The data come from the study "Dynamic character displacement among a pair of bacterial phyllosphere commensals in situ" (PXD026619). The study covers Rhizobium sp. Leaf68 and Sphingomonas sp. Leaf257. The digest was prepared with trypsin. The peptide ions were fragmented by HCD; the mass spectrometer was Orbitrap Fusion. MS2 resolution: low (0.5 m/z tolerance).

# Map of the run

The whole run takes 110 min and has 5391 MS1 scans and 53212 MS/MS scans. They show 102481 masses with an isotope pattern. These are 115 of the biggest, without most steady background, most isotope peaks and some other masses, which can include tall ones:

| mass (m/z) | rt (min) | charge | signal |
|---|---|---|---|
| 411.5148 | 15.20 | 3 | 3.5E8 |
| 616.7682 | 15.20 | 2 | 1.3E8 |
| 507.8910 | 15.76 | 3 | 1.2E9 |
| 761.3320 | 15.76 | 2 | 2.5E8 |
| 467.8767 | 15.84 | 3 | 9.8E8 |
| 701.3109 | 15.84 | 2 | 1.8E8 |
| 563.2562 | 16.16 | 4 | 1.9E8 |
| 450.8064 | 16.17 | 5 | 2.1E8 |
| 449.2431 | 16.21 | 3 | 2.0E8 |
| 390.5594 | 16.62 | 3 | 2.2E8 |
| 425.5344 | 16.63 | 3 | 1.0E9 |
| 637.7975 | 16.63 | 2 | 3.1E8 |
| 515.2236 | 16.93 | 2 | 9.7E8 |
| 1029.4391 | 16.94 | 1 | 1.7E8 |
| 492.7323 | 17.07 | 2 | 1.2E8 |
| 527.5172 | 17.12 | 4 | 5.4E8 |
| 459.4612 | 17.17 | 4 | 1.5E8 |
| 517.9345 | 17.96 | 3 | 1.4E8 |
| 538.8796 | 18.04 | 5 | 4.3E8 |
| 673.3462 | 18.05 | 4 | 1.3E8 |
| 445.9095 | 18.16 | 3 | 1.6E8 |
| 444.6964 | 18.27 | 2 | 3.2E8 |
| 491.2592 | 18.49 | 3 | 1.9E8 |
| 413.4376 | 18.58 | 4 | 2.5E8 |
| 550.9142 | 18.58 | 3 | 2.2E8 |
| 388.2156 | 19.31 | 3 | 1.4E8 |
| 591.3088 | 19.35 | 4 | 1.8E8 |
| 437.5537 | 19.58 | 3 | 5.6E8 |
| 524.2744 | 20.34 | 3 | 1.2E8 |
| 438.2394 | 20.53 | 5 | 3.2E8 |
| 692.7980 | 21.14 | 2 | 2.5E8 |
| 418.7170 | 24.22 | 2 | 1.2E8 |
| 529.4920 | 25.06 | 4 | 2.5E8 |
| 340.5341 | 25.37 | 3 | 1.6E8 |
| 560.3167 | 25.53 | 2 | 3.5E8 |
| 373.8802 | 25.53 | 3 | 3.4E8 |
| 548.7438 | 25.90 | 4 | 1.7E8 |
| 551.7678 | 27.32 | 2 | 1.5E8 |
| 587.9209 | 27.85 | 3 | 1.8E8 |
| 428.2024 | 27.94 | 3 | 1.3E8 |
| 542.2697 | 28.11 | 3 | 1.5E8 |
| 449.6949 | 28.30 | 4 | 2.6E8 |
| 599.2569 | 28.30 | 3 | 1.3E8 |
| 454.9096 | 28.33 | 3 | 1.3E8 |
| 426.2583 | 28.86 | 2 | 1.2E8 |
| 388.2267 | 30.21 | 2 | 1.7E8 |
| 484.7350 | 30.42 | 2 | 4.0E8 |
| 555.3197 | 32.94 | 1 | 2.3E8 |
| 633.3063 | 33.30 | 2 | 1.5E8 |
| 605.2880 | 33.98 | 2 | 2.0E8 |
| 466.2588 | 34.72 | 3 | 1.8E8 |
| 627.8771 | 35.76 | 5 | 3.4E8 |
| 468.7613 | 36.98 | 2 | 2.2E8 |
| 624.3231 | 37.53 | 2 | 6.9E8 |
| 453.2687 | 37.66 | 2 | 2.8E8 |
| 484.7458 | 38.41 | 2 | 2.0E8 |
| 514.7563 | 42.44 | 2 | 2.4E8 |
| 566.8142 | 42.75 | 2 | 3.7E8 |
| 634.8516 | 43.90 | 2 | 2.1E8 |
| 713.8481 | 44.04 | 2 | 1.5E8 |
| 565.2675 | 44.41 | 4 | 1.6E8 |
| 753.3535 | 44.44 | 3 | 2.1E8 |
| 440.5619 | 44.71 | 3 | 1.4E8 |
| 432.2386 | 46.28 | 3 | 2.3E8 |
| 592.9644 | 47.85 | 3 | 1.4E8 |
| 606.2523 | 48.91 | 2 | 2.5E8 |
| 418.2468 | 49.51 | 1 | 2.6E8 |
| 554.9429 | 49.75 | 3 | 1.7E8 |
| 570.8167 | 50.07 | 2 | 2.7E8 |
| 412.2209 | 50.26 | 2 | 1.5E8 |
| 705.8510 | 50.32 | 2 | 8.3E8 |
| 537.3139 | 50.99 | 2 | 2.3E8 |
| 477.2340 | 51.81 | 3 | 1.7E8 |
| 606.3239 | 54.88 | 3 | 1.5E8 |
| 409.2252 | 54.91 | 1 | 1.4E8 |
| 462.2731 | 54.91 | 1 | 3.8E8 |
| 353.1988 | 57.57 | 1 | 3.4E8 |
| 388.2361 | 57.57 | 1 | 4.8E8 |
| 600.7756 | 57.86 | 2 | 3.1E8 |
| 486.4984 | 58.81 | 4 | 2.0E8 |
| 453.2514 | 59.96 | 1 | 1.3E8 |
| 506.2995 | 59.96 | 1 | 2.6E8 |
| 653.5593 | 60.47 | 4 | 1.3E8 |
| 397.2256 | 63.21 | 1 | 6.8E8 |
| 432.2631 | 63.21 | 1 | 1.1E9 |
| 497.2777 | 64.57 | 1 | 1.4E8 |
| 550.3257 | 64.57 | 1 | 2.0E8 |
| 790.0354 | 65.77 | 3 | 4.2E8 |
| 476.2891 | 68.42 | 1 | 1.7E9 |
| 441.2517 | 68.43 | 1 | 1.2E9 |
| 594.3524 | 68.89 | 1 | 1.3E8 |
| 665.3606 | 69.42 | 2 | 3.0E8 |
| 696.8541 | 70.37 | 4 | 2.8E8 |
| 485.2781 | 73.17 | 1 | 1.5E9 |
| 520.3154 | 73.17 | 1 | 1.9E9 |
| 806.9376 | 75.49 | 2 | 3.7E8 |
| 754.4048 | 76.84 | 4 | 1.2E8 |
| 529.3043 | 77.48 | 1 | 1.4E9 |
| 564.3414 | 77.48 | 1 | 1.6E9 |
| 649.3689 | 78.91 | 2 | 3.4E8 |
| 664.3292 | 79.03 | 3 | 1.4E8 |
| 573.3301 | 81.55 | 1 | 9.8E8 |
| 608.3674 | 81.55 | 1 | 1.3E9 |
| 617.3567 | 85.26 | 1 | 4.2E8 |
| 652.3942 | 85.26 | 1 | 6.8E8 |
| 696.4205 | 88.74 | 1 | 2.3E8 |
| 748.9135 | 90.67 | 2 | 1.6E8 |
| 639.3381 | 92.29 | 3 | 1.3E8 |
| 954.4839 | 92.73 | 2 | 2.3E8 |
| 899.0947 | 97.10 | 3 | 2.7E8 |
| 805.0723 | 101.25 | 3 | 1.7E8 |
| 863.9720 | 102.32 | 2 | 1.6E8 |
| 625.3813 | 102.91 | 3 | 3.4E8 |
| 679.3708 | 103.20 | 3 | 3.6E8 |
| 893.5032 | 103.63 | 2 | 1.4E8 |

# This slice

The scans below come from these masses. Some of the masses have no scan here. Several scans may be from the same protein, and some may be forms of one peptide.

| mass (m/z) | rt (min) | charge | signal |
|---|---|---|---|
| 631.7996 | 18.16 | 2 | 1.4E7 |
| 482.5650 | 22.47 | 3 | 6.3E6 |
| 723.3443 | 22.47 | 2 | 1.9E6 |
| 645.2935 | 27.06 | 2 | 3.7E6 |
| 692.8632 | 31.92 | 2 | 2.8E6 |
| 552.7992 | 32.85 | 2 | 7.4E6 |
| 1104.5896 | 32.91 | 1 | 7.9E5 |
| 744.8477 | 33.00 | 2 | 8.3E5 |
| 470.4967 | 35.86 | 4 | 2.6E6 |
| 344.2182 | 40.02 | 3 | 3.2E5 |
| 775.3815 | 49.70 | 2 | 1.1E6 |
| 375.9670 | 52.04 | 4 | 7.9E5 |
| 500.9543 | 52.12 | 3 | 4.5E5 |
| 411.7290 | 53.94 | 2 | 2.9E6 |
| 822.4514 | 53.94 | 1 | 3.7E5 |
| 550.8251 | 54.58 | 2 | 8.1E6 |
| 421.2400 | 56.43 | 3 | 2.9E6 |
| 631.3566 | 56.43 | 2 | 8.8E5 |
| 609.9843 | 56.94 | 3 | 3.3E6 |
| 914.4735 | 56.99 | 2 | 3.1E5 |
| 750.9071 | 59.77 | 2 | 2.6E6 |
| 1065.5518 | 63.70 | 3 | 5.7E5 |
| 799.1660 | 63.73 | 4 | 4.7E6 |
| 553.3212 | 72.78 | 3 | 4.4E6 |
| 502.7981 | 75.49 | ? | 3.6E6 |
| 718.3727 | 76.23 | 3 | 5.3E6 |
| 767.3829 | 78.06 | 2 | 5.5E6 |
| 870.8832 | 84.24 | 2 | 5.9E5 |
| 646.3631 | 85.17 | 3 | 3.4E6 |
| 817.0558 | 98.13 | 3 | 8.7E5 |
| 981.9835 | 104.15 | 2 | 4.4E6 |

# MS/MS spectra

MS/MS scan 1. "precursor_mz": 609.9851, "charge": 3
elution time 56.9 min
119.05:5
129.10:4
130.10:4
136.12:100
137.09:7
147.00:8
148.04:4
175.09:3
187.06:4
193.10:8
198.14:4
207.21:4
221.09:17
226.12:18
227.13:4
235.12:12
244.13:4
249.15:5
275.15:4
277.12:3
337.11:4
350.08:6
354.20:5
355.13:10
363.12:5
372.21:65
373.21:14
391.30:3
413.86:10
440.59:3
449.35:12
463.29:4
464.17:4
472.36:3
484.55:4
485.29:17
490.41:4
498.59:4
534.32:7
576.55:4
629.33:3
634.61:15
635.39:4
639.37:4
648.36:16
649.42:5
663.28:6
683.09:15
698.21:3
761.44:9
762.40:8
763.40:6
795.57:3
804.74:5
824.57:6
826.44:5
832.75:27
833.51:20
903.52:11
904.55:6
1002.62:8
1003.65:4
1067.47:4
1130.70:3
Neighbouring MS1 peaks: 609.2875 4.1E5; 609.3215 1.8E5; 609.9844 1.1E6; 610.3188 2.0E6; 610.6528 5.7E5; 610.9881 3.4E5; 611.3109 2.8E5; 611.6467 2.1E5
Fragment ions:
mz,ion
136.12,immonium Y
372.21,y3
221.09,b2
485.29,y4
648.36,y5
634.61,y11++
683.09,y12++
373.21,y3 13C
903.52,y8
413.86,b7++
355.13,y3-NH3
761.44,y6
147.00,y1
193.10,a2
1002.62,y9
534.32,b10++
350.08,b3
904.55,y8 13C
649.42,y5 13C
354.20,y3-H2O
826.44,b7
463.29,b8++
129.10,y1-H2O
275.15,y2
1067.47,b10
1003.65,y9 13C
1130.70,y10
698.21,b6
Peptide call: YGENPHQVAALYLPQK
How sure: confident

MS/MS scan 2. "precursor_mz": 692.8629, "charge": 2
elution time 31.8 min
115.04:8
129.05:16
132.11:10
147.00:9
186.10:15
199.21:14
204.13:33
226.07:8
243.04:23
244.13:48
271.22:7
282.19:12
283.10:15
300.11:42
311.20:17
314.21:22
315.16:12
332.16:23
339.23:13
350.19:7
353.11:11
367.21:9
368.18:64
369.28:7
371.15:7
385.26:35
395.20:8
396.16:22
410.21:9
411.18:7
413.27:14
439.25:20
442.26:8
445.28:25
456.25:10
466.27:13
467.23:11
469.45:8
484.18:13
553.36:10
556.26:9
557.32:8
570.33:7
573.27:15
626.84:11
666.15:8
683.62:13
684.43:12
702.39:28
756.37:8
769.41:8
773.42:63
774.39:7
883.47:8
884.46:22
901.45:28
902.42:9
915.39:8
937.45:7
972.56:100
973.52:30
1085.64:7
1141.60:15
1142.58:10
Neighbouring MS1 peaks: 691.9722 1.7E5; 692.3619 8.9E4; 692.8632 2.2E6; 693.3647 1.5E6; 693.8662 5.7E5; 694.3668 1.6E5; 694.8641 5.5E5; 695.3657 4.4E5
Fragment ions:
mz,ion
972.56,y9
773.42,y7
300.11,b4
385.26,a5
204.13,y2
973.52,y9 13C
901.45,y8
702.39,y6
445.28,y4
332.16,y3
243.04,b3
396.16,b5-NH3
884.46,y8-NH3
314.21,y3-H2O
129.05,y1-H2O
283.10,b4-NH3
186.10,y2-H2O
573.27,y5
413.27,b5
466.27,b6-H2O
484.18,b6
282.19,b4-H2O
1142.58,y11
456.25,a6
556.26,y5-NH3
902.42,y8 13C
147.00,y1
883.47,y8-H2O
756.37,y7-NH3
115.04,b2
226.07,b3-NH3
395.20,b5-H2O
774.39,y7 13C
1085.64,y10
Peptide call: GGQGIAQAEQLQGK
How sure: confident

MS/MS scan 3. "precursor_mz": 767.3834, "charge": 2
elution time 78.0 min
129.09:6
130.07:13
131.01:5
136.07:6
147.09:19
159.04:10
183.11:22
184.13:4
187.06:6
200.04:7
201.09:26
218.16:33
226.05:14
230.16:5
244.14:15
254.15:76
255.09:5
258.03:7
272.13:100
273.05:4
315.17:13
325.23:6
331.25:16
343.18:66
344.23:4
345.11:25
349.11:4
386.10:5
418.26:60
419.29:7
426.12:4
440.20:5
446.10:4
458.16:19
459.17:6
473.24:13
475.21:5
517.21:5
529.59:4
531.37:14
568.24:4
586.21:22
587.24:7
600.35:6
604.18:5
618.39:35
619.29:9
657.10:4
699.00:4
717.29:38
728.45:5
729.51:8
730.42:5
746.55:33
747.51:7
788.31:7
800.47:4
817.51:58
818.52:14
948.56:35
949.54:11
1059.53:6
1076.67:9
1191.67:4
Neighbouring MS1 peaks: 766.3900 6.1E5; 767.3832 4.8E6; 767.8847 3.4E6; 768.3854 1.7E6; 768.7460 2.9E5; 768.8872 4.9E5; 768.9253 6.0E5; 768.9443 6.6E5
Fragment ions:
mz,ion
272.13,b3
254.15,b3-H2O
343.18,b4
418.26,y4
817.51,y8
717.29,b7
618.39,y6
948.56,y9
746.55,y7
218.16,y2
201.09,b2
183.11,b2-H2O
586.21,b6
458.16,b5
147.09,y1
331.25,y3
244.14,a3
818.52,y8 13C
531.37,y5
130.07,y1-NH3
315.17,a4
949.54,y9 13C
619.29,y6 13C
1076.67,y10
729.51,y7-NH3
587.24,b6 13C
788.31,b8
419.29,y4 13C
747.51,y7 13C
1059.53,y10-NH3
129.09,y1-H2O
459.17,b5 13C
600.35,y6-H2O
325.23,b4-H2O
728.45,y7-H2O
440.20,b5-H2O
568.24,b6-H2O
800.47,y8-NH3
1191.67,y11
Peptide call: [+42.0106]-ASAADQMAQSISLAK
How sure: confident

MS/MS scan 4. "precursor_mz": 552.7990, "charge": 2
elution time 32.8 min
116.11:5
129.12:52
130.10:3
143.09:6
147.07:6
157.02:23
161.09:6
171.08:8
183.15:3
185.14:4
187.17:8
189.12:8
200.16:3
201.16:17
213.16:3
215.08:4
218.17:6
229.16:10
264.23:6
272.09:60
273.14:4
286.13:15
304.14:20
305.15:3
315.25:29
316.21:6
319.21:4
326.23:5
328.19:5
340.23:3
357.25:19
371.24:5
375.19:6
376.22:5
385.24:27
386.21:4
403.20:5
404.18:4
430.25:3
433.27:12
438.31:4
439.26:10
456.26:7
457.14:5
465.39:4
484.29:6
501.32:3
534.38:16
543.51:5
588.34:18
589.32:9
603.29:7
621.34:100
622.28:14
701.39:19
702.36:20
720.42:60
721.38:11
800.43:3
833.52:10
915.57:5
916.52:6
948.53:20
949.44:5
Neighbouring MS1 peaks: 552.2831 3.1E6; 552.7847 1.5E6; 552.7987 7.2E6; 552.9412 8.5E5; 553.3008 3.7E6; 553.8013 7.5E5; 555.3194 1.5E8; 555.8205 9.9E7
Fragment ions:
mz,ion
621.34,y7
720.42,y8
272.09,b3
129.12,a2
385.24,b4
157.02,b2
702.36,y8-H2O
948.53,y10
701.39,a8
357.25,a4
201.16,y2-NH3
534.38,y6
622.28,y7 13C
433.27,y5
721.38,y8 13C
833.52,y9
456.26,a5
603.29,y7-H2O
147.07,y1
218.17,y2
484.29,b5
376.22,y4
949.44,y10 13C
386.21,b4 13C
319.21,y3
200.16,y2-H2O
Peptide call: GVDLVSTGGTAK
How sure: confident

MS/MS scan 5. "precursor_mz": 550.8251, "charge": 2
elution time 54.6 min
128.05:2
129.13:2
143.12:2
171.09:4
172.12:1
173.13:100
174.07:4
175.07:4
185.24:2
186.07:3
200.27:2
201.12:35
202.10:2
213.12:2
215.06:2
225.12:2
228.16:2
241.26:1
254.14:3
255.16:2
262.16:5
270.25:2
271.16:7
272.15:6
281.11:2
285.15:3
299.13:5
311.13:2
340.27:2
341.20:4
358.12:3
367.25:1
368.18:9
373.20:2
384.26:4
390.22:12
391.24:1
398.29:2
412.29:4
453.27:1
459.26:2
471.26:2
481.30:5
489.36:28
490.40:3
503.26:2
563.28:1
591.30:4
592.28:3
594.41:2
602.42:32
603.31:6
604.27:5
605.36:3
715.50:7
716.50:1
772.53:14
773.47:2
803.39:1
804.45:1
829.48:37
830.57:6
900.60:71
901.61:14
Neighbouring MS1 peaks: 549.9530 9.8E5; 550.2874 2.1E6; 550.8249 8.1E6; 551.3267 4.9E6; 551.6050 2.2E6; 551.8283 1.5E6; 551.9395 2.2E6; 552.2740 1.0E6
Fragment ions:
mz,ion
173.13,a2
900.60,y9
829.48,y8
201.12,b2
602.42,y5
489.36,y4
772.53,y7
901.61,y9 13C
390.22,y3
368.18,b5-H2O
715.50,y6
830.57,y8 13C
272.15,b3
603.31,y5 13C
262.16,y2
481.30,b6-H2O
490.40,y4 13C
254.14,b3-H2O
373.20,y3-NH3
773.47,y7 13C
391.24,y3 13C
716.50,y6 13C
Peptide call: SIAGGLLVQSR
How sure: confident

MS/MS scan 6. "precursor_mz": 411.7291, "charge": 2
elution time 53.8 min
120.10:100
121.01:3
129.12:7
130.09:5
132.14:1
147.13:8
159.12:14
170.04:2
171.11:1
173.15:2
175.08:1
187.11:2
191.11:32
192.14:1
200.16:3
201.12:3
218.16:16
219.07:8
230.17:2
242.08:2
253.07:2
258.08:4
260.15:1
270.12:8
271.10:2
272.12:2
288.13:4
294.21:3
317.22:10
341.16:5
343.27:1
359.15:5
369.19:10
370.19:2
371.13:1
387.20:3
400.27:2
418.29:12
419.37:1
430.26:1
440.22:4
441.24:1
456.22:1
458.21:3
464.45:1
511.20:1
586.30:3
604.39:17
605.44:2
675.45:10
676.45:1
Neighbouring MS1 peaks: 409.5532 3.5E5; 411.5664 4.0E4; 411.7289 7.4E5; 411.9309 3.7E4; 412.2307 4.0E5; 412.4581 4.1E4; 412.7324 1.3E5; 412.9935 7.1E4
Fragment ions:
mz,ion
191.11,a2
604.39,y5
218.16,y2
159.12,immonium W
418.29,y4
317.22,y3
675.45,y6
147.13,y1
129.12,y1-H2O
200.16,y2-H2O
586.30,y5-H2O
387.20,b3-H2O
419.37,y4 13C
Peptide call: FAWTVAK
How sure: confident

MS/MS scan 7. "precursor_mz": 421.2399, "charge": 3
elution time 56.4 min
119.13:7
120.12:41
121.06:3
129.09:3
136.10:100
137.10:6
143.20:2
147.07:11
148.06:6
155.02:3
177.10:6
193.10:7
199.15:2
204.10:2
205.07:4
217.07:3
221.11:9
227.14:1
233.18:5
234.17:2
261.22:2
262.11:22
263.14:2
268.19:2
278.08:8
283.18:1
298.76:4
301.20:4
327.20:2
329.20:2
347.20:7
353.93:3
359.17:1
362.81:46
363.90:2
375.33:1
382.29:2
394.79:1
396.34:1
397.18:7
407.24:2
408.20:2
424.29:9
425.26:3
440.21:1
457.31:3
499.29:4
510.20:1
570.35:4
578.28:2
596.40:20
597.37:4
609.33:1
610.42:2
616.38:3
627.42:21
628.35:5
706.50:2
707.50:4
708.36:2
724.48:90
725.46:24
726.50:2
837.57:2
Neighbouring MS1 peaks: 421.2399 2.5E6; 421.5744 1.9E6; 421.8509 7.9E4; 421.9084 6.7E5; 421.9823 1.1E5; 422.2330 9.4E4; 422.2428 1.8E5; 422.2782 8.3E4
Fragment ions:
mz,ion
136.10,immonium Y
724.48,y7
362.81,y7++
120.12,immonium F
725.46,y7 13C
627.42,y6
147.07,y1
221.11,b2
278.08,b3
193.10,a2
628.35,y6 13C
570.35,y5
301.20,y3
457.31,y4
129.09,y1-H2O
837.57,y8
407.24,b4-H2O
Peptide call: YGGFIPGIRPGK
How sure: confident

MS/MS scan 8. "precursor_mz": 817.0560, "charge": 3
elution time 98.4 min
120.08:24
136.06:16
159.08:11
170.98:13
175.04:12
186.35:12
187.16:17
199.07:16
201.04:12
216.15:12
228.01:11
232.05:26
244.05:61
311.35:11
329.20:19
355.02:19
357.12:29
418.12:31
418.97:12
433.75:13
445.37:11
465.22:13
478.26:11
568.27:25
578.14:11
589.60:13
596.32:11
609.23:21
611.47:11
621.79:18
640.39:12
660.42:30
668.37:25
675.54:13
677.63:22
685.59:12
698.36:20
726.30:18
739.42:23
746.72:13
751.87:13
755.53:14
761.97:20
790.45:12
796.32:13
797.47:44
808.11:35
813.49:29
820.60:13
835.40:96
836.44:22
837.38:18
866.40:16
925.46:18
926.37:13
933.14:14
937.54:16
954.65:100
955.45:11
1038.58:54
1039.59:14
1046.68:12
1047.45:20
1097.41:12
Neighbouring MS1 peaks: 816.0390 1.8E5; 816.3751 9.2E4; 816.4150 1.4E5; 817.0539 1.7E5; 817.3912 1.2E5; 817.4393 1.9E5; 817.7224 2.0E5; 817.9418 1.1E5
Fragment ions:
mz,ion
835.40,y7
244.05,b3
808.11,b15++
418.12,y7++
357.12,b4
813.49,y14++
232.05,y2
668.37,b13-H2O++
568.27,b11-H2O++
120.08,immonium F
836.44,y7 13C
677.63,b13++
609.23,y5
1047.45,y18++
187.16,b2
937.54,b9
216.15,a3
175.04,y1
478.26,y4
159.08,a2
Peptide call: DAGLPVRDISEVTNFPEMMDGR
How sure: confident

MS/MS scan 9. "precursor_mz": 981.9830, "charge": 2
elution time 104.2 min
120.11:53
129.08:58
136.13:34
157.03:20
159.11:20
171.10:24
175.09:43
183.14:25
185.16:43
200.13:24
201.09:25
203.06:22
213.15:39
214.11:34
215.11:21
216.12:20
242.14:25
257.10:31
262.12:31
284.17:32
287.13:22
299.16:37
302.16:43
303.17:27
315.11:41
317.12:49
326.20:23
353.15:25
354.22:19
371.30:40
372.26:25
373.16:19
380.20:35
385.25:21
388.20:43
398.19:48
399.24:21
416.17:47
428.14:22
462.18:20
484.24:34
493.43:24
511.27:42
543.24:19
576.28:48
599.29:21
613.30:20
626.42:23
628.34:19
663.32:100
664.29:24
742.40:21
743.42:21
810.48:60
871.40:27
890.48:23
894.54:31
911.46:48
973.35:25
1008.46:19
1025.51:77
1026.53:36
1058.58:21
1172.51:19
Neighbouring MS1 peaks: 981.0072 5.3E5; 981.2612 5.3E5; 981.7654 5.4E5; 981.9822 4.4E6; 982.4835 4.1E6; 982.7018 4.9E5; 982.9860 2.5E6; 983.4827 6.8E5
Fragment ions:
mz,ion
663.32,y7
1025.51,y10
810.48,y8
120.11,immonium F
317.12,b4
576.28,y6
911.46,y9
398.19,b5-H2O
416.17,b5
388.20,a5
175.09,y1 or a2
185.16,b2-H2O
511.27,b6-H2O
299.16,b4-H2O
1026.53,y10 13C
262.12,y2
242.14,b3-H2O
664.29,y7 13C
626.42,b7-H2O
203.06,b2
462.18,y4
157.03,y1-H2O
1008.46,y10-NH3
1172.51,y11
Peptide call: TTGGVLDFFNTFSGGSLSR
How sure: confident

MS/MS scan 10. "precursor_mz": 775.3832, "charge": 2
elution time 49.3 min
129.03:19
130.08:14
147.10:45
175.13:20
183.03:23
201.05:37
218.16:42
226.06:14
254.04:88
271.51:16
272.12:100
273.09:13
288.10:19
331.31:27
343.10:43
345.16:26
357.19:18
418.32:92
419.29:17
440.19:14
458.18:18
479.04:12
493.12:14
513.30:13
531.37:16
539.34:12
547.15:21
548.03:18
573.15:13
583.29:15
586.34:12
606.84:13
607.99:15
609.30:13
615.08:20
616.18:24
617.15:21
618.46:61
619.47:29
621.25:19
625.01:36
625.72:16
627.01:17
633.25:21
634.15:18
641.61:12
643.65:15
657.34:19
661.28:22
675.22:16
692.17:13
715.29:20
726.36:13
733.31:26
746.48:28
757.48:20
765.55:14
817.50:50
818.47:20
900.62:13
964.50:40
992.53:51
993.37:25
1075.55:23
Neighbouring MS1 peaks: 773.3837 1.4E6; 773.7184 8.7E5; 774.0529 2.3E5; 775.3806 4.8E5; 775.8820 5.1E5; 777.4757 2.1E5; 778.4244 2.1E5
Compared with scan 3, this peptide measures about 16.00 Da heavier. Shared peaks include that scan's y1, y2, y3, y4, y5, y6, y7 and y8. Moved by the same mass: that scan's b7 to 733.31, y9 to 964.50.
Fragment ions:
mz,ion
272.12,b3
418.32,y4
254.04,b3-H2O
618.46,y6
817.50,y8
147.10,y1
343.10,b4
218.16,y2
964.50,y9
201.05,b2
619.47,y6 13C
746.48,y7
331.31,y3
733.31,b7
183.03,b2-H2O
1075.55,y10-NH3
715.29,b7-H2O
818.47,y8 13C
129.03,y1-H2O
458.18,b5
419.29,y4 13C
531.37,y5
440.19,b5-H2O
586.34,b6
Peptide call: [+42.0106]-ASAADQM[+15.9949]AQSISLAK
How sure: confident

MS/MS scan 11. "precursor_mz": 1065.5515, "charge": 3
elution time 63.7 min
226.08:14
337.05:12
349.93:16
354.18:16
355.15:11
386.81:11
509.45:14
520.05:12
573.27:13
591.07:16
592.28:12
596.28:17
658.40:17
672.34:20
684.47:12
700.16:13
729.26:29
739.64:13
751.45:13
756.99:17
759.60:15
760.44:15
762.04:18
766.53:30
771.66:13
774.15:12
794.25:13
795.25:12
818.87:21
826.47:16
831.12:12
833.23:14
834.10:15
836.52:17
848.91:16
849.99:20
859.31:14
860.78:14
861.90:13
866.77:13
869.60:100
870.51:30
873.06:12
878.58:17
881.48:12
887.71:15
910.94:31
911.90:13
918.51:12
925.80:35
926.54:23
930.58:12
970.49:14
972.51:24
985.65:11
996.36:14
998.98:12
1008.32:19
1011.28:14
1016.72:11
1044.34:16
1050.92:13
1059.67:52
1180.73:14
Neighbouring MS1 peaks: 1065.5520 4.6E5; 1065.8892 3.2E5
Fragment ions:
mz,ion
869.60,y17++
1059.67,p-H2O+++
910.94,y26+++
972.51,y9
672.34,b12++ or y19+++
756.99,y15++
591.07,b11++
349.93,b6++ or b3
826.47,b7
1180.73,b11
996.36,b9
573.27,y5
Peptide call: YGENPHQVAALYLPQKGGQGIAQAEQLQGK as its M+1 isotope
How sure: possible

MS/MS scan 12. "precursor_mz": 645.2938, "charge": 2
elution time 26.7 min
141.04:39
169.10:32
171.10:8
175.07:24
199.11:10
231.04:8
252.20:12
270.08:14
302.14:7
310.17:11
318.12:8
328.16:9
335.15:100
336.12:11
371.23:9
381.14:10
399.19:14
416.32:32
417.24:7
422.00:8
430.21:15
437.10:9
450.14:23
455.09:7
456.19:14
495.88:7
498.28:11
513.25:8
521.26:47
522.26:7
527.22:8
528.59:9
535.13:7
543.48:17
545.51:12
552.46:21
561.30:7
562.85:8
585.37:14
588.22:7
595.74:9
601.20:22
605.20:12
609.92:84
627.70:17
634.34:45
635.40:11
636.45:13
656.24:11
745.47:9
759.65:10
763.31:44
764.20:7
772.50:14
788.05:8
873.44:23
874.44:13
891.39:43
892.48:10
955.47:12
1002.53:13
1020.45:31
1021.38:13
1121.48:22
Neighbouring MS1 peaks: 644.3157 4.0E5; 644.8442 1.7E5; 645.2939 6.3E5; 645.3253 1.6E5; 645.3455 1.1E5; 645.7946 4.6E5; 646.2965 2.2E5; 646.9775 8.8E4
Fragment ions:
mz,ion
335.15,y2
609.92,y10++
521.26,y4
634.34,y5
763.31,y6
891.39,y7
141.04,a2
169.10,b2
1020.45,y8
175.07,y1
450.14,y3
1121.48,y9
270.08,b3
399.19,b4
636.45,p-H2O++
1021.38,y8 13C
252.20,b3-H2O
955.47,b9
635.40,y5 13C
656.24,b6
381.14,b4-H2O
892.48,y7 13C
371.23,a4
318.12,y2-NH3 or y5++
527.22,b5
764.20,y6 13C
522.26,y4 13C
561.30,y9++
Peptide call: APTEQELADC[+57.0215]R
How sure: confident

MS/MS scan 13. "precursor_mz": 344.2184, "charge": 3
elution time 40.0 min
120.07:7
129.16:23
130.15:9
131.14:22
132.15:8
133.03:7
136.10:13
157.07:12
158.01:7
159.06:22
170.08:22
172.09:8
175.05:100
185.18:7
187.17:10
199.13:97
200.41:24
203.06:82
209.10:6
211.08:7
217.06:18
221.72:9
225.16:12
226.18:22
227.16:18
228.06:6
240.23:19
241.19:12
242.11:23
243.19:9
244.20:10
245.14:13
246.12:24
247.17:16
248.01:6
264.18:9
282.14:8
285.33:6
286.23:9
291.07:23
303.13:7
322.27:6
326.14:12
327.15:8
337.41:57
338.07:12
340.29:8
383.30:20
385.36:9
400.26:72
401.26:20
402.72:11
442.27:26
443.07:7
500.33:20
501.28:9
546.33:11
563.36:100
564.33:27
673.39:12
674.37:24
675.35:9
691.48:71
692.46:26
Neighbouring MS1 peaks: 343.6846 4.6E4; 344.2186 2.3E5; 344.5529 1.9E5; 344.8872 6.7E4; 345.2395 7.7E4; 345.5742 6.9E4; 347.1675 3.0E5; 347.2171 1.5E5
Fragment ions:
mz,ion
563.36,y4
175.05,y1
199.13,a2
400.26,y3
691.48,y5
564.33,y4 13C
692.46,y5 13C
383.30,y3-NH3
401.26,y3 13C
136.10,immonium Y
402.72,y6++
286.23,y2-NH3
282.14,y4++
340.29,b3
303.13,y2
322.27,b3-H2O
209.10,b2-H2O
285.33,y2-H2O
Peptide call: ILIQYPKR
How sure: probable
Alternatives: LLIQYPKR - unlikely
The sequence fits with Ile and with Leu.

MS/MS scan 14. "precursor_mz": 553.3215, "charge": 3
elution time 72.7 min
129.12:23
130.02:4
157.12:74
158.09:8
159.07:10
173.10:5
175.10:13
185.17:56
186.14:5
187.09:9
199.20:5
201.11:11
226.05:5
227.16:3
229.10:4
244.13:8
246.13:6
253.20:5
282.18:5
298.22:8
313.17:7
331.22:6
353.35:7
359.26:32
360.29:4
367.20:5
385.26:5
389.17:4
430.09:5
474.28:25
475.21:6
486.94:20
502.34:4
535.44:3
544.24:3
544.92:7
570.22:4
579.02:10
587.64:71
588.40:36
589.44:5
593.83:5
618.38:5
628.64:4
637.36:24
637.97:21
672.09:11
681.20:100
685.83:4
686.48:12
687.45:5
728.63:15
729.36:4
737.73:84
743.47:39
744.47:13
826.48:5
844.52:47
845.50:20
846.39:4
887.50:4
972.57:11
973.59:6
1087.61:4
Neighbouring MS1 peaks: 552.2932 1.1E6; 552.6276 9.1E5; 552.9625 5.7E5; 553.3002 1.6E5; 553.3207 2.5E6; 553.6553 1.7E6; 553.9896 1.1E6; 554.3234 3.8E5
Fragment ions:
mz,ion
681.20,y13++
737.73,y14++
157.12,a2 or y1-H2O
587.64,y11++
185.17,b2
844.52,y8
743.47,y7
359.26,y3
474.28,y4
637.36,y12++
845.50,y8 13C
486.94,y9++ or b10++
728.63,y14-H2O++
744.47,y7 13C
175.10,y1
686.48,y6
672.09,y13-H2O++
972.57,y9 or b10
579.02,y11-H2O++
298.22,b3
475.21,y4 13C
246.13,y2
367.20,b4-H2O
687.45,y6 13C
385.26,b4
826.48,y8-H2O
1087.61,y10
360.29,y3 13C
Peptide call: ALLSVSDKTGVIDLAR
How sure: confident

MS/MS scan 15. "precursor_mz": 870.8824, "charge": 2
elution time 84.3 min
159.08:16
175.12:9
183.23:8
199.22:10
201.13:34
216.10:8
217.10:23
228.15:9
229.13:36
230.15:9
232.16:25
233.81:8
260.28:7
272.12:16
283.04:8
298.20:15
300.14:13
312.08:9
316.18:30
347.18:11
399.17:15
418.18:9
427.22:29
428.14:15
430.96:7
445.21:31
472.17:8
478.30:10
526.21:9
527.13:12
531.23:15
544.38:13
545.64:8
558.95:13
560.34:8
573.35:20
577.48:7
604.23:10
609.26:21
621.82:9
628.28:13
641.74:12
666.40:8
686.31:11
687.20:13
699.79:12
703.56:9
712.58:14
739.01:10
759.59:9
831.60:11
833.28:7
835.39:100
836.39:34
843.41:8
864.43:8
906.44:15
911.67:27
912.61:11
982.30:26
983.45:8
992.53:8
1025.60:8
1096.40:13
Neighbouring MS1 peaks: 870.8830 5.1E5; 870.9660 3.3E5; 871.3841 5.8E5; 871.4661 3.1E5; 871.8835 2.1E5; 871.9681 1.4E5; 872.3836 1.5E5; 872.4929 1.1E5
Against scan 8, this peptide measures about 708.40 Da lighter. The peaks in common include that scan's y1, y2, y4, y5, y7 and y7++. Moved by the same mass: scan 8's b9 to 229.13 (b2 here).
Fragment ions:
mz,ion
835.39,y7
229.13,b2
836.39,y7 13C
201.13,a2
445.21,b4
316.18,b3
427.22,b4-H2O
982.30,y8
232.16,y2
609.26,y5
298.20,b3-H2O
906.44,b8
544.38,b5
1096.40,y9
347.18,y3
478.30,y4
175.12,y1
418.18,y7++
526.21,b5-H2O
983.45,y8 13C
Peptide call: DISEVTNFPEMMDGR
How sure: confident

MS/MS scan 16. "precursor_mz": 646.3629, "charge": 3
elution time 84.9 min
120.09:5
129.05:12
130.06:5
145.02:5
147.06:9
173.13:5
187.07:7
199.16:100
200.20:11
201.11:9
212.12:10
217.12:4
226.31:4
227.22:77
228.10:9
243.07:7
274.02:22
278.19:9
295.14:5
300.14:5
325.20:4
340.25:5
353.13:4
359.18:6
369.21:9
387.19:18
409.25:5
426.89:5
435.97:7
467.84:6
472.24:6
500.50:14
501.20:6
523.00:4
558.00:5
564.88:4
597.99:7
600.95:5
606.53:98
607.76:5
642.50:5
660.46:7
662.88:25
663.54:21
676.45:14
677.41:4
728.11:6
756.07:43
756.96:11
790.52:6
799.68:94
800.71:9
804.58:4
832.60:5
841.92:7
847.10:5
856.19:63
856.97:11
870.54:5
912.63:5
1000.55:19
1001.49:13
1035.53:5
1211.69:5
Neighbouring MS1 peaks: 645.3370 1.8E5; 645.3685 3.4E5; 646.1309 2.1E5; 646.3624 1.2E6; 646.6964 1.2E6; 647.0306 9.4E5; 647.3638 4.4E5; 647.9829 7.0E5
Fragment ions:
mz,ion
199.16,a2
606.53,y11++
799.68,y15++
227.22,b2
856.19,y16++
756.07,y14++
662.88,y12++
1000.55,y9
676.45,y6
1001.49,y9 13C
129.05,y1-H2O
147.06,y1
278.19,y2
790.52,y15-H2O++
409.25,y3
340.25,b3
912.63,y17++
1211.69,y11
832.60,y7
558.00,y10++
677.41,y6 13C
Peptide call: LLLSGELPNPARPGLMMK
How sure: confident

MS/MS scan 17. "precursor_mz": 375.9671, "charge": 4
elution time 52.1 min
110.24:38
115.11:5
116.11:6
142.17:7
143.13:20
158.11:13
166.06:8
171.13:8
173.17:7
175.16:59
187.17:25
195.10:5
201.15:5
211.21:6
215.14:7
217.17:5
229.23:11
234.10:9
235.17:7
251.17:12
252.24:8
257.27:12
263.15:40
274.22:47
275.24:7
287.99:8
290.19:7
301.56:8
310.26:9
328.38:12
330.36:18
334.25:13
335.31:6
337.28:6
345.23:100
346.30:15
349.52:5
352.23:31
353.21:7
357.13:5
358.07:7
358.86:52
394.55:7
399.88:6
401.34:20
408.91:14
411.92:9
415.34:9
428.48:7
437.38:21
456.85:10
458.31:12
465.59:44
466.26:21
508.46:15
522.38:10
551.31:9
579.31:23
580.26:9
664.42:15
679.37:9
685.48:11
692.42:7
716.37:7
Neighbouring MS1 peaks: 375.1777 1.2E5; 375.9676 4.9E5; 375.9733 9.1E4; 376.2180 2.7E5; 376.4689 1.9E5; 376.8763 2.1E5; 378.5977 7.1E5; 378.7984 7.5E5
Fragment ions:
mz,ion
345.23,y3
175.16,y1
274.22,y2
465.59,b9++
110.24,immonium H
352.23,b3
187.17,a2
579.31,b11++
437.38,b8++
408.91,b7++
334.25,b3-H2O
158.11,y1-NH3
458.31,y4
685.48,y7
456.85,b9-H2O++
522.38,b10++
679.37,b6
411.92,y8++
215.14,b2
173.17,y3++
353.21,b3 13C
Peptide call: TLHPMVHGGLLAVR
How sure: confident

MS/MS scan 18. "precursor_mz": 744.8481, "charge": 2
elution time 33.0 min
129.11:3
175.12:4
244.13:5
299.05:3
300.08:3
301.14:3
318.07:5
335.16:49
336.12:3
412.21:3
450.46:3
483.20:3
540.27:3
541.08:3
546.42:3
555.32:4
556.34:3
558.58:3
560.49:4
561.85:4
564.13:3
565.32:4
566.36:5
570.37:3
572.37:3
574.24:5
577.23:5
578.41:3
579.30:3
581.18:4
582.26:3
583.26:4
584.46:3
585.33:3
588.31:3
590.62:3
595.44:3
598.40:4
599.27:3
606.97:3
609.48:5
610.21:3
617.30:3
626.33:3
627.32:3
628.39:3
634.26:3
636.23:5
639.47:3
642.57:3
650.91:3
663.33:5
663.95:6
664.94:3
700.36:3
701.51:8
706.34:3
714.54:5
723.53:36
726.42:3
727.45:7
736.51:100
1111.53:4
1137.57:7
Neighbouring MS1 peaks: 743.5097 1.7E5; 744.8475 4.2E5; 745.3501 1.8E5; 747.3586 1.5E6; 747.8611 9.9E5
Relative to scan 12, the neutral mass is about 199.11 Da heavier. The peaks in common include that scan's y1, y2 and y5. Moved by the same mass: that scan's b4 to 598.40 (b5 here), b5 to 726.42 (b6 here).
Fragment ions:
mz,ion
335.16,y2
1137.57,b10-NH3
598.40,b5
175.12,y1
581.18,b5-NH3
634.26,y5
726.42,b6
617.30,y5-NH3
570.37,a5
Peptide call: [+43.0058]-RAPTEQELADC[+57.0215]R
How sure: likely

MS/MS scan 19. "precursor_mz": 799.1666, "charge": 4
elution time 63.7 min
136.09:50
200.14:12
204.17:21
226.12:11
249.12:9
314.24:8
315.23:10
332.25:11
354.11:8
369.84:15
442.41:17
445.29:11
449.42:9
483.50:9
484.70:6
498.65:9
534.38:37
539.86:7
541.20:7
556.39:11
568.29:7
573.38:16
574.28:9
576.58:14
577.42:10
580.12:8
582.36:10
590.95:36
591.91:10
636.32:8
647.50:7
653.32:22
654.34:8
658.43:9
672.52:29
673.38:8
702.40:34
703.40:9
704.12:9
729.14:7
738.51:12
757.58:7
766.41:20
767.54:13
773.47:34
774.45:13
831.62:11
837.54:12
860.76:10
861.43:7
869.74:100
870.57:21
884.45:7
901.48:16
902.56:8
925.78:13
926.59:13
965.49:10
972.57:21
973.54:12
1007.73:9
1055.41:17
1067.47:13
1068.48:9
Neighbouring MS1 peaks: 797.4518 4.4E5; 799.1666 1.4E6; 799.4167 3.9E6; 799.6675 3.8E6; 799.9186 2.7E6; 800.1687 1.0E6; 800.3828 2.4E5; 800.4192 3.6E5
Relative to scan 2, the neutral mass is about 1808.93 Da heavier. Shared peaks include scan 2's y2, y3, y4, y5, y6, y7, y8 and y9.
Fragment ions:
mz,ion
869.74,y17++
136.09,immonium Y
534.38,b10++
590.95,b11++
773.47,y7
702.40,y6
672.52,b12++
972.57,y9
204.17,y2
901.48,y8
573.38,y5
774.45,y7 13C
1067.47,b10
973.54,y9 13C
556.39,y5-NH3
445.29,y4
332.25,y3
315.23,y3-NH3
703.40,y6 13C
1007.73,y19++
1068.48,b10 13C
580.12,y17+++
314.24,y3-H2O
902.56,y8 13C
884.45,y8-NH3
729.14,b13++
Peptide call: YGENPHQVAALYLPQKGGQGIAQAEQLQGK
How sure: confident

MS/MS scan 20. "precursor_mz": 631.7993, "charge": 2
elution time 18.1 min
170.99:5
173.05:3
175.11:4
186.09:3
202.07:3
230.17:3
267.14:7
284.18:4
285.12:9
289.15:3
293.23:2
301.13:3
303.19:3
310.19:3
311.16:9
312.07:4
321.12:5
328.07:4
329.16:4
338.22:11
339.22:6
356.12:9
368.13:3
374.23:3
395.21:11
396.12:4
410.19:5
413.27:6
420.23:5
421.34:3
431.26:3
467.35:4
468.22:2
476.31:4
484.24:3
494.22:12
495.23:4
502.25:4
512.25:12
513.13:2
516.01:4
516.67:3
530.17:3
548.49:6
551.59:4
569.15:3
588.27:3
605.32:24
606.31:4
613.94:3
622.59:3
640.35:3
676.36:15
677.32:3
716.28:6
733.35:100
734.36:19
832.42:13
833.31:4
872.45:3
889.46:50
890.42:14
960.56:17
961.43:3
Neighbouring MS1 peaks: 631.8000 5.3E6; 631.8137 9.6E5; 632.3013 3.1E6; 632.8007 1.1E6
Fragment ions:
mz,ion
733.35,y7
889.46,y9
605.32,y5
734.36,y7 13C
960.56,y10
676.36,y6
890.42,y9 13C
832.42,y8
512.25,b7-H2O
356.12,b5-H2O
285.12,b4-H2O
413.27,b6-H2O
420.23,y3
606.31,y5 13C
175.11,y1
502.25,a7
833.31,y8 13C
374.23,b5
303.19,b4
202.07,b3
961.43,y10 13C
289.15,y2
872.45,y9-NH3
640.35,b9-H2O
677.32,y6 13C
588.27,y5-NH3
431.26,b6
513.13,b7-H2O 13C
Peptide call: GGSTAGVGAGQMNR
How sure: confident

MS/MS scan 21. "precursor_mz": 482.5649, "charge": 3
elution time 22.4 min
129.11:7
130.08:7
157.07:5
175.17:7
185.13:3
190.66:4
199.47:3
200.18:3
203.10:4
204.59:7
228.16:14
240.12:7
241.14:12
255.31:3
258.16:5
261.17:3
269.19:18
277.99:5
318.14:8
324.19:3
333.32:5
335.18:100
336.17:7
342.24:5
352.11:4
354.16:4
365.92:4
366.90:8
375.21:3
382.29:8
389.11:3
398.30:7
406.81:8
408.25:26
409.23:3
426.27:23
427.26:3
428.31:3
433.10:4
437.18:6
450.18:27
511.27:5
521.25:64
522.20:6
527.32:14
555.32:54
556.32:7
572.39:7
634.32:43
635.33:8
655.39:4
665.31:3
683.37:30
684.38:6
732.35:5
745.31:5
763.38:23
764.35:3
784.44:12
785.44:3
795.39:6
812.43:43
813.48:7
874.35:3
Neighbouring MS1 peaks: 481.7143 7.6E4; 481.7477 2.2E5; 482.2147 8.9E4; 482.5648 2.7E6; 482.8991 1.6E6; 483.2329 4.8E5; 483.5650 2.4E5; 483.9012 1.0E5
Against scan 12, this peptide measures about 156.10 Da heavier. Recurring here: that scan's y1, y2, y3, y4, y5 and y6. Shifted by that mass: that scan's b3 to 426.27 (b4 here), b4 to 555.32 (b5 here), b5 to 683.37 (b6 here), b6 to 812.43 (b7 here).
Fragment ions:
mz,ion
335.18,y2
521.25,y4
555.32,b5
634.32,y5
812.43,b7
683.37,b6
450.18,y3
408.25,b4-H2O
763.38,y6
426.27,b4
269.19,b5-H2O++
228.16,b2
527.32,a5
784.44,a7
635.33,y5 13C
382.29,y6++
406.81,b7++
175.17,y1
129.11,a1
813.48,b7 13C
522.20,y4 13C
684.38,b6 13C
342.24,b6++
427.26,b4 13C
200.18,a2
764.35,y6 13C
Peptide call: RAPTEQELADC[+57.0215]R
How sure: confident

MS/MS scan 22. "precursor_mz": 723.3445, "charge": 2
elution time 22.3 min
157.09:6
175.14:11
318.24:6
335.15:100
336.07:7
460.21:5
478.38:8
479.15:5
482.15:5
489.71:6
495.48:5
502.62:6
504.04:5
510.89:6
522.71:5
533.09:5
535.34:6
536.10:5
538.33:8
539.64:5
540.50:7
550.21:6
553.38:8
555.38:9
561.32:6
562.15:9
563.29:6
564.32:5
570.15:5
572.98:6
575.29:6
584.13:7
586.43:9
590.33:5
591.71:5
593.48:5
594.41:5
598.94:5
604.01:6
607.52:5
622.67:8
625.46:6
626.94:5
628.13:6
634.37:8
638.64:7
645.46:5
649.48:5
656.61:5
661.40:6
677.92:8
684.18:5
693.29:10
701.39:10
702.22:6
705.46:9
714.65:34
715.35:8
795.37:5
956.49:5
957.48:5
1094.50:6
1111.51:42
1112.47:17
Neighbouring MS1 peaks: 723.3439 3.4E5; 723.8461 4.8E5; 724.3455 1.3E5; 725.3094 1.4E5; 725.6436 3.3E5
Same neutral mass as scan 21, in a different charge state and at about the same time. Shared peaks include scan 21's b5, y1, y2 and y5.
Fragment ions:
mz,ion
335.15,y2
1111.51,b10
714.65,p-H2O++
1112.47,b10 13C
175.14,y1
555.38,b5
538.33,b5-NH3
634.37,y5
1094.50,b10-NH3
561.32,y9++
157.09,y1-H2O
795.37,b7-NH3
Peptide call: RAPTEQELADC[+57.0215]R
How sure: confident

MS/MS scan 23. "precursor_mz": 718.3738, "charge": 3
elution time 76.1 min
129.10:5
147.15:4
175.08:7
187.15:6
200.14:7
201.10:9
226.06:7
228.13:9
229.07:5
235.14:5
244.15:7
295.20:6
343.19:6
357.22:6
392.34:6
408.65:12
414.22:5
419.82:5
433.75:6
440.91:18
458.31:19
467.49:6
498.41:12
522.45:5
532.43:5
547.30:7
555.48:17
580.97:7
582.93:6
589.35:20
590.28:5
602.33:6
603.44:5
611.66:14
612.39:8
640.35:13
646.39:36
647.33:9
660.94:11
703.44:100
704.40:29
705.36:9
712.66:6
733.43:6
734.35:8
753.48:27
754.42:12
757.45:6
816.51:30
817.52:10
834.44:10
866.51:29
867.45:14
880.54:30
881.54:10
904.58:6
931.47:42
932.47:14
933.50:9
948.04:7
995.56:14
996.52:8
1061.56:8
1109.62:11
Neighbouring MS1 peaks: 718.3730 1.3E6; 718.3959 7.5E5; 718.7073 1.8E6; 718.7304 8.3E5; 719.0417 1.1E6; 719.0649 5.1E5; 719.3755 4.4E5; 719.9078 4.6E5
Fragment ions:
mz,ion
703.44,y7
931.47,y9
646.39,y6
816.51,y8
704.40,y7 13C
866.51,b8
753.48,b7
589.35,y5
555.48,b10++
932.47,y9 13C
867.45,b8 13C
995.56,b9
640.35,b6
498.41,b9++
1109.62,b10
817.52,y8 13C
647.33,y6 13C
996.52,b9 13C
175.08,y1
433.75,b8++
295.20,y5++
757.45,y14++
590.28,y5 13C
129.10,b2
414.22,b4
Peptide call: GAERPEIIENIDIGGPSMVR
How sure: confident

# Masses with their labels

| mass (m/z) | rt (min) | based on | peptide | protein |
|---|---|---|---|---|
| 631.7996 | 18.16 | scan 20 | GGSTAGVGAGQMNR | purH |
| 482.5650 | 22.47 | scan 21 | RAPTEQELADC[+57.0215]R | purH |
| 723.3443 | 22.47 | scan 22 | RAPTEQELADC[+57.0215]R | purH |
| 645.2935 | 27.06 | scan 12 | APTEQELADC[+57.0215]R | purH |
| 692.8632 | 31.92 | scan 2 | GGQGIAQAEQLQGK | purH |
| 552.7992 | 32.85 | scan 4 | GVDLVSTGGTAK | purH |
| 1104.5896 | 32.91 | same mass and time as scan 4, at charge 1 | GVDLVSTGGTAK | purH |
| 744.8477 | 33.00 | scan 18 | [+43.0058]-RAPTEQELADC[+57.0215]R (uncertain) | purH, if the peptide is right |
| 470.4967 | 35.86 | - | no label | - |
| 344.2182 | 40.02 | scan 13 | ILIQYPKR | secY |
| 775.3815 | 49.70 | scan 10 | [+42.0106]-ASAADQM[+15.9949]AQSISLAK | secY |
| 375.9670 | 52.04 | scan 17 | TLHPMVHGGLLAVR | purH |
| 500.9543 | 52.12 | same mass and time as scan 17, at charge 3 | TLHPMVHGGLLAVR | purH |
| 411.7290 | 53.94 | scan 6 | FAWTVAK | purH |
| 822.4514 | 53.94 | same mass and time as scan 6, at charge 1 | FAWTVAK | purH |
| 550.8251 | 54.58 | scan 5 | SIAGGLLVQSR | purH |
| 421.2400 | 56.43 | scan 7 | YGGFIPGIRPGK | secY |
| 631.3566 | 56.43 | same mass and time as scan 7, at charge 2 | YGGFIPGIRPGK | secY |
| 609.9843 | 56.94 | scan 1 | YGENPHQVAALYLPQK | purH |
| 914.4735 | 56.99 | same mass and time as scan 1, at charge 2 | YGENPHQVAALYLPQK | purH |
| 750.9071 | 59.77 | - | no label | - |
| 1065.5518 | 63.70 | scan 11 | YGENPHQVAALYLPQKGGQGIAQAEQLQGK as its M+1 isotope (only a guess) | purH, if the peptide is right |
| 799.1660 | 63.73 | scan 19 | YGENPHQVAALYLPQKGGQGIAQAEQLQGK | purH |
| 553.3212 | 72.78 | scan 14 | ALLSVSDKTGVIDLAR | purH |
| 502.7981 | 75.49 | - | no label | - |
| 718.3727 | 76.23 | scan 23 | GAERPEIIENIDIGGPSMVR | purH |
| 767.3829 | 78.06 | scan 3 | [+42.0106]-ASAADQMAQSISLAK | secY |
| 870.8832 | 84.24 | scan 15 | DISEVTNFPEMMDGR | purH |
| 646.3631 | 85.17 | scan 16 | LLLSGELPNPARPGLMMK | purH |
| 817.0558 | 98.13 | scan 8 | DAGLPVRDISEVTNFPEMMDGR | purH |
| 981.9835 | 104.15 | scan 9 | TTGGVLDFFNTFSGGSLSR | secY |

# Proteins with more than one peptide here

- Scans 1, 2, 4, 5, 6, 8, 12, 14, 15, 16, 17, 19, 20, 21, 22 and 23: 15 peptides of Bifunctional purine biosynthesis protein PurH (purH, A0A7Y7URY4, Sphingomonas sanguinis). These scans cover residues 19-34, 40-51, 55-76, 79-92, 126-145, 230-259, 366-394, 410-428 and 440-453 of its 539 residues. Scans 11 and 18 may belong here too.
- Scans 3, 7, 9, 10 and 13: 4 peptides of Protein translocase subunit SecY (secY, A0A147ITE5, Sphingomonas sanguinis). These scans cover residues 2-16, 60-78, 250-257 and 359-370 of its 454 residues.